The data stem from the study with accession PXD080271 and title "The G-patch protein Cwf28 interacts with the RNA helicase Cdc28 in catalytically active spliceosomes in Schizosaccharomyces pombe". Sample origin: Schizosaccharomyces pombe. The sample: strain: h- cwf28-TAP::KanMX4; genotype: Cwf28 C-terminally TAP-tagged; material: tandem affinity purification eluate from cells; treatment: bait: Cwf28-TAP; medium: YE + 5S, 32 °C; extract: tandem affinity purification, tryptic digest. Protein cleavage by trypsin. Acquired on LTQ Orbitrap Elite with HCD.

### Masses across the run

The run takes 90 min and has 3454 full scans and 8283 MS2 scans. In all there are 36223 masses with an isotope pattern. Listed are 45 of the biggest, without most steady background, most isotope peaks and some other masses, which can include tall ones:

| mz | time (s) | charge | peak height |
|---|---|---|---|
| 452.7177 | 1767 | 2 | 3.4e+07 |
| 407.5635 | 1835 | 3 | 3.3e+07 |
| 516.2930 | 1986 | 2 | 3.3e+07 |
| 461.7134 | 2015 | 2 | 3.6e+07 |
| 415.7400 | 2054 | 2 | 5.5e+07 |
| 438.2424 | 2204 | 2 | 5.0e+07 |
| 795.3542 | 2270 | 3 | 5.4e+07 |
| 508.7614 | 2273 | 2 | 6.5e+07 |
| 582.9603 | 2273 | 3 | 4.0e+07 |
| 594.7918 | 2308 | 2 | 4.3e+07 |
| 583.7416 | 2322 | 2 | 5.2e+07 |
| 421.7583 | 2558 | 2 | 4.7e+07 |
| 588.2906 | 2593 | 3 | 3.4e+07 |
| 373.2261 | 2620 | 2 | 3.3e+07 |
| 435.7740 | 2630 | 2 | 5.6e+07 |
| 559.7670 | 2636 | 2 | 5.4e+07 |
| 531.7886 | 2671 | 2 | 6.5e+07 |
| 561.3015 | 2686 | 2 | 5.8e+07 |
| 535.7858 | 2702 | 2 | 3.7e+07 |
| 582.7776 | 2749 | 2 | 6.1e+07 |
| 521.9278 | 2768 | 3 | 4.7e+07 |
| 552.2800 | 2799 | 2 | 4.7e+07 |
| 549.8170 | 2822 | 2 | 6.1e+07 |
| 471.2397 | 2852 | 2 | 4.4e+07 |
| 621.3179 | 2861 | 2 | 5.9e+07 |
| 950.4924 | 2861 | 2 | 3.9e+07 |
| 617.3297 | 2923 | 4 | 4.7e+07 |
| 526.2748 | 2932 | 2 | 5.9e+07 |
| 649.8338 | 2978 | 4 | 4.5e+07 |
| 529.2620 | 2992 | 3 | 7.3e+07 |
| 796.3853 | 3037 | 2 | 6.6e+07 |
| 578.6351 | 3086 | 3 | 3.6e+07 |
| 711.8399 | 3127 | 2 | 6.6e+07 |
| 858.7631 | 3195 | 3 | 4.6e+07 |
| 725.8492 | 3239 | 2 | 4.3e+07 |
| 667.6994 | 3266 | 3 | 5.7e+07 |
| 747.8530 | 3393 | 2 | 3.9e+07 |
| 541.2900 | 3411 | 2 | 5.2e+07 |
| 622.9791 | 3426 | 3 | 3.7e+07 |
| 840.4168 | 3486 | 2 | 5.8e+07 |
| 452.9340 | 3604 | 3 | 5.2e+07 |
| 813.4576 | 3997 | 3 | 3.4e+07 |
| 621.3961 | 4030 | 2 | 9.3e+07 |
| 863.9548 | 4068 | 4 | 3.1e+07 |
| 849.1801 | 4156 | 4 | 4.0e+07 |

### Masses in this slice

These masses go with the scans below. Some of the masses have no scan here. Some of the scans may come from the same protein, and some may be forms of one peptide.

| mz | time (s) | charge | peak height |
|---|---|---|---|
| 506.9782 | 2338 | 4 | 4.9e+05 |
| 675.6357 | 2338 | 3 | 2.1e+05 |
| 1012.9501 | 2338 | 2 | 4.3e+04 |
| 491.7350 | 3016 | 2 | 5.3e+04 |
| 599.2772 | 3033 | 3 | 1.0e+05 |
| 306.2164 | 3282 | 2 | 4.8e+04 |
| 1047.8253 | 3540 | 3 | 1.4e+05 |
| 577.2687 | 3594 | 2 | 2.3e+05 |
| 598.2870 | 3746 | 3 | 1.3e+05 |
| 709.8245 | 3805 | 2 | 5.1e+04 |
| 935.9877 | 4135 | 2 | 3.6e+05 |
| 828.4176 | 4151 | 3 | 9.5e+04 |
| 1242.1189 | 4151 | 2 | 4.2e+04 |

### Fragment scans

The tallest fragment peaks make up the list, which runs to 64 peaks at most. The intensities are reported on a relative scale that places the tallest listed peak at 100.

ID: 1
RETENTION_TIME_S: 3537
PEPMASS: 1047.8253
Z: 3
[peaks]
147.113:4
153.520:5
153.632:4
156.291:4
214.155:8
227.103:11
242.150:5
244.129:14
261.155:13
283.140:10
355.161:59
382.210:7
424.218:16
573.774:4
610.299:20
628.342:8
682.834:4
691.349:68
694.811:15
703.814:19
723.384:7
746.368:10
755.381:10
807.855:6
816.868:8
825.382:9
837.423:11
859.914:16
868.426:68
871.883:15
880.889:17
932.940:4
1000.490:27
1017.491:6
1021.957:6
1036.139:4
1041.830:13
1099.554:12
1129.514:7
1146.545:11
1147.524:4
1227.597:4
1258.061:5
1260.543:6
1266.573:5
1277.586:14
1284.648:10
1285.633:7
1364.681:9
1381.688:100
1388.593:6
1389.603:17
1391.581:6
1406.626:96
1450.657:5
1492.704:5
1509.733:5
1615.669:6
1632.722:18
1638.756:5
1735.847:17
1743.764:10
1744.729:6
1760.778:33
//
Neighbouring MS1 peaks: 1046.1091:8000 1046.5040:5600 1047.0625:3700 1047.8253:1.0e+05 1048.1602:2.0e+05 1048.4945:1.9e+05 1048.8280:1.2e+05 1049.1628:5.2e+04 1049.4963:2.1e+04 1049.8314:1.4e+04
Peptide matches:
#1 QIETRPEYEMEPEQPGQVYNLWYNK | secure, 99%
Source protein: Pre-mRNA-splicing factor cwf2 (cwf2, P87126)
Fragment matches: [(147.11, "y1"), (214.16, "a2"), (227.10, "int. PE"), (242.15, "b2"), (244.13, "y2-17"), (261.16, "y2"), (283.14, "int. QPG"), (355.16, "int. PEQ"), (382.21, "int. PGQV"), (424.22, "y3"), (573.77, "b9^2+"), (610.30, "y4"), (628.34, "b5"), (682.83, "y11-17^2+"), (691.35, "y11^2+"), (694.81, "b11-18^2+"), (703.81, "b11^2+"), (723.38, "y5"), (755.38, "y12^2+"), (807.86, "b13-18^2+"), (816.87, "b13^2+"), (837.42, "y6"), (859.91, "y14-17^2+"), (868.43, "y14^2+"), (871.88, "b14-18^2+"), (880.89, "b14^2+"), (932.94, "y15^2+"), (1000.49, "y7"), (1017.49, "b8"), (1021.96, "b17^2+"), (1041.83, "parent-18^3+"), (1099.55, "y8"), (1129.51, "b9-17"), (1146.55, "b9"), (1227.60, "y9"), (1258.06, "b21-17^2+"), (1260.54, "b10-17"), (1266.57, "b21^2+"), (1277.59, "b10"), (1284.65, "y10"), (1364.68, "y11-17"), (1381.69, "y11"), (1389.60, "b11-17"), (1406.63, "b11"), (1450.66, "y23^2+"), (1492.70, "y12-17"), (1509.73, "y12"), (1632.72, "b13"), (1735.85, "y14"), (1743.76, "b14-17"), (1760.78, "b14")]

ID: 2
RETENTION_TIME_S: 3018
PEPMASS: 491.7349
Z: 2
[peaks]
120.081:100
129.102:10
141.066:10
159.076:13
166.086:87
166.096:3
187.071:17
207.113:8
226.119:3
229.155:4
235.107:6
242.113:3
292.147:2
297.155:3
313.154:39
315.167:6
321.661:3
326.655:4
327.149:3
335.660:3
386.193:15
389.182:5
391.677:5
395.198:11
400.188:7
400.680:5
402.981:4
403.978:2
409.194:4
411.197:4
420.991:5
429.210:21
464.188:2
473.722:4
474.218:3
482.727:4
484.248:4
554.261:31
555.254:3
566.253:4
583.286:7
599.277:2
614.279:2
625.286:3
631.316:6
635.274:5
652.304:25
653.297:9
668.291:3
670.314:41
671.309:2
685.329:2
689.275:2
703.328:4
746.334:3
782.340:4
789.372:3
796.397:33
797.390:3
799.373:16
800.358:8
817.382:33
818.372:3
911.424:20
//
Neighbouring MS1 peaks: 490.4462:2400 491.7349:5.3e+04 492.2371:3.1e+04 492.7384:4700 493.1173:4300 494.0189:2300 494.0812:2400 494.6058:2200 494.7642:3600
Peptide matches:
#1 ADKNPGSFF | secure, 99%
Source protein: Pre-mRNA-splicing factor cwf2 (cwf2, P87126)
Fragment matches: [(120.08, "Imm-F"), (159.08, "a2"), (166.09, "y1"), (187.07, "b2"), (207.11, "int. SF-28"), (235.11, "int. SF"), (242.11, "int. PGS"), (292.15, "b6^2+"), (297.16, "b3-18"), (313.15, "y2"), (315.17, "b3"), (326.66, "b7-18^2+"), (327.15, "b7-17^2+"), (335.66, "b7^2+"), (389.18, "int. PGSF"), (400.19, "y3"), (400.68, "b8-17^2+"), (409.19, "b8^2+"), (411.20, "b4-18"), (429.21, "b4"), (482.73, "parent-18^2+"), (554.26, "y5"), (566.25, "b6-17"), (583.29, "b6"), (652.30, "b7-18"), (653.30, "b7-17"), (670.31, "b7"), (796.40, "y7"), (799.37, "b8-18"), (800.36, "b8-17"), (817.38, "b8"), (911.42, "y8")]

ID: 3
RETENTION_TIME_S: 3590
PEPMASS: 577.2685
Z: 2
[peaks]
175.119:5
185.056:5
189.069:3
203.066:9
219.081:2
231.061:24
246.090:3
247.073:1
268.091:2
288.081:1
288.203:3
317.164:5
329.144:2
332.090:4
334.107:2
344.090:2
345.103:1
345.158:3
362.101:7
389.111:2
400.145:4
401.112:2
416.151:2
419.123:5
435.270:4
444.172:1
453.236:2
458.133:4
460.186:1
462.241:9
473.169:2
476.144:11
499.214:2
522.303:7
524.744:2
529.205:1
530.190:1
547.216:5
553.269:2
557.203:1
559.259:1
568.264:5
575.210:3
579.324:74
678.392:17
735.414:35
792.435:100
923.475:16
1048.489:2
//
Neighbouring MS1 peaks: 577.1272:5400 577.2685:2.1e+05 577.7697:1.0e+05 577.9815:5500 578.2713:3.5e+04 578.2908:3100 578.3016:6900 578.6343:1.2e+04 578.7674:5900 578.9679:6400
Peptide matches:
#1 DDMGGVGSFLR | secure, 99%
Source protein: Pre-mRNA-splicing factor cwf2 (cwf2, P87126)
Fragment matches: [(175.12, "y1"), (189.07, "int. MG"), (203.07, "a2"), (219.08, "int. DM-28"), (231.06, "b2"), (246.09, "int. MGG"), (247.07, "int. DM"), (288.20, "y2"), (334.11, "a3"), (344.09, "b3-18"), (345.16, "int. MGGV"), (362.10, "b3"), (401.11, "b4-18"), (419.12, "b4"), (435.27, "y3"), (453.24, "y9-18^2+"), (458.13, "b5-18"), (462.24, "y9^2+"), (476.14, "b5"), (522.30, "y4"), (547.22, "a6"), (557.20, "b6-18"), (568.26, "parent-18^2+"), (575.21, "b6"), (579.32, "y5"), (678.39, "y6"), (735.41, "y7"), (792.44, "y8"), (923.48, "y9")]

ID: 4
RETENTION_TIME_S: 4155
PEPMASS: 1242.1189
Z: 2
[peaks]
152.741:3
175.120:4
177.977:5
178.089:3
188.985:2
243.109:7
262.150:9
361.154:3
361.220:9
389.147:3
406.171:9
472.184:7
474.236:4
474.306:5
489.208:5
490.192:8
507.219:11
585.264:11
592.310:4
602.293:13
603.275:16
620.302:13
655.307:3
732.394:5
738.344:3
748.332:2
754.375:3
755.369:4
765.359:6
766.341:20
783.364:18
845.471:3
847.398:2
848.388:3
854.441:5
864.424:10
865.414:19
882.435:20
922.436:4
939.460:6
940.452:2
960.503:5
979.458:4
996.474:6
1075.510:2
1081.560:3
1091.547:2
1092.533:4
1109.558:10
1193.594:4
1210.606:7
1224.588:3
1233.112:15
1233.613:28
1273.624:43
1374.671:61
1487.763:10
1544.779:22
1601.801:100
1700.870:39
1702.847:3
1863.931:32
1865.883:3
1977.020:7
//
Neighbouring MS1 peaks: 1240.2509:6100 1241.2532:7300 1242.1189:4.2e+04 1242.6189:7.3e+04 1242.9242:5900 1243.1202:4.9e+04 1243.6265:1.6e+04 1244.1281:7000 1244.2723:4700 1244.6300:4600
Peptide matches:
#1 QNYTLYVGGITPTDDIEEIVSR | secure, 99%
Source protein: Pre-mRNA-splicing factor cwf2 (cwf2, P87126)
Fragment matches: [(175.12, "y1"), (243.11, "b2"), (262.15, "y2"), (361.22, "y3"), (389.15, "b3-17"), (406.17, "b3"), (474.31, "y4"), (489.21, "b4-18"), (490.19, "b4-17"), (507.22, "b4"), (592.31, "a5"), (602.29, "b5-18"), (603.28, "b5-17"), (620.30, "b5"), (732.39, "y6"), (755.37, "a6"), (765.36, "b6-18"), (766.34, "b6-17"), (783.36, "b6"), (845.47, "y7"), (854.44, "a7"), (864.42, "b7-18"), (865.41, "b7-17"), (882.44, "b7"), (922.44, "b8-17"), (939.46, "b8"), (960.50, "y8"), (979.46, "b9-17"), (996.47, "b9"), (1075.51, "y9"), (1081.56, "a10"), (1091.55, "b10-18"), (1092.53, "b10-17"), (1109.56, "b10"), (1193.59, "b11-17"), (1210.61, "b11"), (1233.11, "parent-18^2+"), (1233.61, "parent-17^2+"), (1273.62, "y11"), (1374.67, "y12"), (1487.76, "y13"), (1544.78, "y14"), (1601.80, "y15"), (1700.87, "y16"), (1863.93, "y17"), (1977.02, "y18")]

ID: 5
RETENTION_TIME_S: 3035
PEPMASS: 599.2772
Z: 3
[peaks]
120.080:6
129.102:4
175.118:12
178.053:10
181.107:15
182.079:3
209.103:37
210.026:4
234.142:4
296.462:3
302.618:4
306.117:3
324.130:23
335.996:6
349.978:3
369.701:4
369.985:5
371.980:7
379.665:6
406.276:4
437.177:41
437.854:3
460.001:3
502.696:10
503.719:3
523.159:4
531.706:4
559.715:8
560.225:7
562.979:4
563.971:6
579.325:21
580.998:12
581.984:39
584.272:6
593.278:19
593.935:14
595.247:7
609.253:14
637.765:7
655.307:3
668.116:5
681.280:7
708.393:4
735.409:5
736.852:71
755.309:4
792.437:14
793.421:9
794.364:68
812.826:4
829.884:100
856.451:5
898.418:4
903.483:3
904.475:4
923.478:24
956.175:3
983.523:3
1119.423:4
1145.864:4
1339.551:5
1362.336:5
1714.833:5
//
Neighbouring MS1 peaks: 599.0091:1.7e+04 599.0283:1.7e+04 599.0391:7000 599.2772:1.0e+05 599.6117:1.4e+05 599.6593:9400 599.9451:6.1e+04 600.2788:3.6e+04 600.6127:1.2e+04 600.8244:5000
Compared with scan 3, this peptide measures about 642.29 Da heavier. Shared peaks include scan 3's y1, y5, y7, y8 and y9.
Peptide matches:
#1 HADYRDDMGGVGSFLR | secure, 99%
Source protein: Pre-mRNA-splicing factor cwf2 (cwf2, P87126)
Fragment matches: [(120.08, "Imm-F"), (175.12, "y1"), (181.11, "a2"), (209.10, "b2"), (306.12, "b3-18"), (324.13, "b3"), (379.67, "b6^2+"), (437.18, "b7^2+"), (502.70, "b8^2+"), (559.72, "b10^2+"), (579.33, "y5"), (593.28, "parent-18^3+"), (609.25, "b11^2+"), (637.77, "b12^2+"), (681.28, "b13^2+"), (735.41, "y7"), (736.85, "y13^2+"), (792.44, "y8"), (794.36, "y14^2+"), (829.88, "y15^2+"), (898.42, "parent^2+"), (923.48, "y9")]

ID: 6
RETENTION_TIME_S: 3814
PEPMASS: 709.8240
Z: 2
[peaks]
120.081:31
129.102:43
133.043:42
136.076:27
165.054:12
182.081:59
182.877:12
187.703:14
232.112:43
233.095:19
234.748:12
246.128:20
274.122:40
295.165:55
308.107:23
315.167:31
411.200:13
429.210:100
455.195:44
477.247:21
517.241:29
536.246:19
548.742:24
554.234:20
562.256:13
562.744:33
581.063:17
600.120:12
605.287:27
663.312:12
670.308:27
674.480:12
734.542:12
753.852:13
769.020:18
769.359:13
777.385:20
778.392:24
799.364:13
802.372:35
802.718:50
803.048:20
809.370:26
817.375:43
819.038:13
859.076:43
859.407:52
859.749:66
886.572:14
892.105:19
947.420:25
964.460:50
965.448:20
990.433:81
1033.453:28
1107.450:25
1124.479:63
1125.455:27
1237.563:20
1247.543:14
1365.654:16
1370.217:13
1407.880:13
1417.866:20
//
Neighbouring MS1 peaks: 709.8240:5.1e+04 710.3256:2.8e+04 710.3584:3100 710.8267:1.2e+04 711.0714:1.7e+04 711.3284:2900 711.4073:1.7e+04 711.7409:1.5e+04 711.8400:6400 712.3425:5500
Relative to scan 2, the neutral mass is about 436.18 Da heavier. The peaks in common include that scan's b3, b4, b7 and b8. Moved by the same mass: scan 2's y5 to 990.43 (y8 here).
Peptide matches:
#1 ADKNPGSFFC(cam)LY | secure, 99%
Source protein: Pre-mRNA-splicing factor cwf2 (cwf2, P87126)
Fragment matches: [(120.08, "Imm-F"), (133.04, "Imm-C(cam)"), (136.08, "Imm-Y"), (182.08, "y1"), (246.13, "int. C(cam)L-28"), (274.12, "int. C(cam)L"), (295.17, "y2"), (308.11, "int. FC(cam)"), (315.17, "b3"), (411.20, "b4-18"), (429.21, "b4"), (455.20, "y3"), (536.25, "int. PGSFF"), (554.23, "b10-17^2+"), (562.74, "b10^2+"), (670.31, "b7"), (799.36, "b8-18"), (817.38, "b8"), (947.42, "b9-17"), (964.46, "b9"), (990.43, "y8"), (1107.45, "b10-17"), (1124.48, "b10"), (1237.56, "b11")]

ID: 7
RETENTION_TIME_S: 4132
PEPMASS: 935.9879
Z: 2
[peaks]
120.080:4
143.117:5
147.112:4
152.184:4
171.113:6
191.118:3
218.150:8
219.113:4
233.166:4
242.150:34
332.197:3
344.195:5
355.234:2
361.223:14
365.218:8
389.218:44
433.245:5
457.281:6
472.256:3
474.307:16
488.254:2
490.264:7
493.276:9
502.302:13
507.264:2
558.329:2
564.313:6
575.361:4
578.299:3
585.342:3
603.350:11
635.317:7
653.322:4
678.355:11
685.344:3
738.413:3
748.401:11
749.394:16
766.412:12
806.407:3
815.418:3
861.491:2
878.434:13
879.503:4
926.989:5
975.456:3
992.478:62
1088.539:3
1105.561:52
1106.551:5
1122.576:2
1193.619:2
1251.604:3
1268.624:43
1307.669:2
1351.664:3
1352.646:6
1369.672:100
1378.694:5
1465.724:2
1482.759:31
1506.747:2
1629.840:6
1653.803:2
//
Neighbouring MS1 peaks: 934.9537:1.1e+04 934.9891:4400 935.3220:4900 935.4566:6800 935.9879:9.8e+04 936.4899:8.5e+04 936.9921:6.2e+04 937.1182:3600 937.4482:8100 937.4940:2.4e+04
Peptide matches:
#1 GIAFITYLNEANAQFAK | secure, 99%
Source protein: Pre-mRNA-splicing factor cwf2 (cwf2, P87126)
Fragment matches: [(120.08, "Imm-F"), (143.12, "a2"), (147.11, "y1"), (171.11, "b2"), (191.12, "int. AF-28"), (218.15, "y2"), (219.11, "int. AF"), (242.15, "b3"), (332.20, "int. IAF"), (361.22, "a4"), (365.22, "y3"), (389.22, "b4"), (433.25, "int. AFIT"), (474.31, "a5"), (493.28, "y4"), (502.30, "b5"), (564.31, "y5"), (585.34, "b6-18"), (603.35, "b6"), (678.36, "y6"), (685.34, "y12^2+"), (738.41, "a7"), (748.40, "b7-18"), (749.39, "y7"), (766.41, "b7"), (806.41, "y14-18^2+"), (815.42, "y14^2+"), (861.49, "b8-18"), (878.43, "y8"), (879.50, "b8"), (926.99, "parent-18^2+"), (975.46, "y9-17"), (992.48, "y9"), (1088.54, "y10-17"), (1105.56, "y10"), (1122.58, "b10"), (1193.62, "b11"), (1251.60, "y11-17"), (1268.62, "y11"), (1307.67, "b12"), (1351.66, "y12-18"), (1352.65, "y12-17"), (1369.67, "y12"), (1378.69, "b13"), (1465.72, "y13-17"), (1482.76, "y13"), (1506.75, "b14"), (1629.84, "y14")]

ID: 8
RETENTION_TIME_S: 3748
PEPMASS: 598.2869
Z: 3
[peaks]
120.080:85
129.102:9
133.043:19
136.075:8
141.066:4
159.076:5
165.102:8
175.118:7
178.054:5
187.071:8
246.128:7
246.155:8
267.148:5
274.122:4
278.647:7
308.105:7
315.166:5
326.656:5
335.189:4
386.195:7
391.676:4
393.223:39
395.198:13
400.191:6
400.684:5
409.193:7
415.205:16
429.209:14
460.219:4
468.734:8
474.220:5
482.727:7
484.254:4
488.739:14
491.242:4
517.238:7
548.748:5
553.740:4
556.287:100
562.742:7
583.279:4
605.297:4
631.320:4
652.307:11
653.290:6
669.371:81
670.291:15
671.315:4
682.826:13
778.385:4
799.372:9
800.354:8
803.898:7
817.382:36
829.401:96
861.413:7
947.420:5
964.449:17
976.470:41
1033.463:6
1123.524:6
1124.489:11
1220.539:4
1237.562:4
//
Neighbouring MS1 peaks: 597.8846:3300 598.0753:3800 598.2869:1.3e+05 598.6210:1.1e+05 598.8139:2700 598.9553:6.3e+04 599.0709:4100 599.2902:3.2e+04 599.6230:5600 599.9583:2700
Relative to scan 6, this peptide measures about 374.21 Da heavier. Recurring here: scan 6's b3, b4, b8, b9, b10, b10^2+ and b11. Shifted by that mass: scan 6's y1 to 556.29 (y4 here), y2 to 669.37 (y5 here), y3 to 829.40 (y6 here).
Peptide matches:
#1 ADKNPGSFFC(cam)LYFAR | secure, 99%
Source protein: Pre-mRNA-splicing factor cwf2 (cwf2, P87126)
Fragment matches: [(120.08, "Imm-F"), (133.04, "Imm-C(cam)"), (136.08, "Imm-Y"), (159.08, "a2"), (175.12, "y1"), (187.07, "b2"), (246.13, "int. C(cam)L-28"), (246.16, "y2"), (274.12, "int. C(cam)L"), (278.65, "y4^2+"), (308.11, "int. FC(cam)"), (315.17, "b3"), (326.66, "b7-18^2+"), (335.19, "y5^2+"), (393.22, "y3"), (400.19, "b8-18^2+"), (400.68, "b8-17^2+"), (409.19, "b8^2+"), (415.21, "y6^2+"), (429.21, "b4"), (474.22, "b9-17^2+"), (482.73, "b9^2+"), (488.74, "y7^2+"), (553.74, "b10-18^2+"), (556.29, "y4"), (562.74, "b10^2+"), (583.28, "b6"), (652.31, "b7-18"), (653.29, "b7-17"), (669.37, "y5"), (682.83, "y11^2+"), (799.37, "b8-18"), (800.35, "b8-17"), (803.90, "y13^2+"), (817.38, "b8"), (829.40, "y6"), (861.41, "y14^2+"), (947.42, "b9-17"), (964.45, "b9"), (976.47, "y7"), (1124.49, "b10"), (1220.54, "b11-17"), (1237.56, "b11")]

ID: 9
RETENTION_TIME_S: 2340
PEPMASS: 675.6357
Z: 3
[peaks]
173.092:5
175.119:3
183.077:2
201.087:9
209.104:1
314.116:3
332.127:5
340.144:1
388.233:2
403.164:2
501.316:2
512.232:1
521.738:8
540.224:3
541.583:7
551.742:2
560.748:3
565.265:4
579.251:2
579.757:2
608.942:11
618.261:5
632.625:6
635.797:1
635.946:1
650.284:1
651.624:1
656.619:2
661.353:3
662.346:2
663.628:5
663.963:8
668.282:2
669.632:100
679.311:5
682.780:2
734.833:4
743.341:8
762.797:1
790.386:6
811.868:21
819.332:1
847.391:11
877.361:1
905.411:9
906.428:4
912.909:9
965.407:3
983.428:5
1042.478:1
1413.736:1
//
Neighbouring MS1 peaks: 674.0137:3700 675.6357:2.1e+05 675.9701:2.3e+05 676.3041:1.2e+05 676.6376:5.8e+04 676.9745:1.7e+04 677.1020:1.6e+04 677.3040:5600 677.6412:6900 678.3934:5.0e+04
Peptide matches:
#1 EAMAHQSLDHDEC(cam)LNVR | secure, 99%
Source protein: Pre-mRNA-splicing factor cwf2 (cwf2, P87126)
Fragment matches: [(173.09, "a2"), (175.12, "y1"), (183.08, "b2-18"), (201.09, "b2"), (209.10, "int. AH"), (314.12, "b3-18"), (332.13, "b3"), (340.14, "int. MAH"), (388.23, "y3"), (403.16, "b4"), (501.32, "y4"), (512.23, "a5"), (521.74, "y8^2+"), (540.22, "b5"), (551.74, "b10-18^2+"), (560.75, "b10^2+"), (565.27, "y14^3+"), (579.25, "y9^2+"), (579.76, "y9^2+ 13C"), (608.94, "y15^3+"), (618.26, "b11^2+"), (632.63, "y16^3+"), (635.80, "y10^2+"), (661.35, "y5"), (668.28, "b6"), (669.63, "parent-18^3+"), (679.31, "y11^2+"), (682.78, "b12^2+"), (734.83, "y12-17^2+"), (743.34, "y12^2+"), (762.80, "b13^2+"), (790.39, "y6"), (811.87, "y13^2+"), (819.33, "b14^2+"), (847.39, "y14^2+"), (905.41, "y7"), (912.91, "y15^2+"), (965.41, "b9-18"), (983.43, "b9"), (1042.48, "y8")]

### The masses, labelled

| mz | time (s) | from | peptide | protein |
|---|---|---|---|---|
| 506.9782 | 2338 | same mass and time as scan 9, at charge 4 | EAMAHQSLDHDEC(cam)LNVR | cwf2 |
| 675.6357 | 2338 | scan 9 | EAMAHQSLDHDEC(cam)LNVR | cwf2 |
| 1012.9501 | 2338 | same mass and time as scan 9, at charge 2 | EAMAHQSLDHDEC(cam)LNVR | cwf2 |
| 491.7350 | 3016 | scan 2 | ADKNPGSFF | cwf2 |
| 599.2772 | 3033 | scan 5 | HADYRDDMGGVGSFLR | cwf2 |
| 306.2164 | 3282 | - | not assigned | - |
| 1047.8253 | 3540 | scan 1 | QIETRPEYEMEPEQPGQVYNLWYNK | cwf2 |
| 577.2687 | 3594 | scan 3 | DDMGGVGSFLR | cwf2 |
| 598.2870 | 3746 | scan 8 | ADKNPGSFFC(cam)LYFAR | cwf2 |
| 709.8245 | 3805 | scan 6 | ADKNPGSFFC(cam)LY | cwf2 |
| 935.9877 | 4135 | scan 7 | GIAFITYLNEANAQFAK | cwf2 |
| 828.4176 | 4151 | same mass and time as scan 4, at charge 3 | QNYTLYVGGITPTDDIEEIVSR | cwf2 |
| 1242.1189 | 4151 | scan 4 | QNYTLYVGGITPTDDIEEIVSR | cwf2 |

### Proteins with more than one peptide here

- Scans 1, 2, 3, 4, 5, 6, 7, 8 and 9: 9 peptides of Pre-mRNA-splicing factor cwf2 (cwf2, P87126). These scans cover residues 53-77, 108-122, 156-193 and 211-244 of its 388 residues.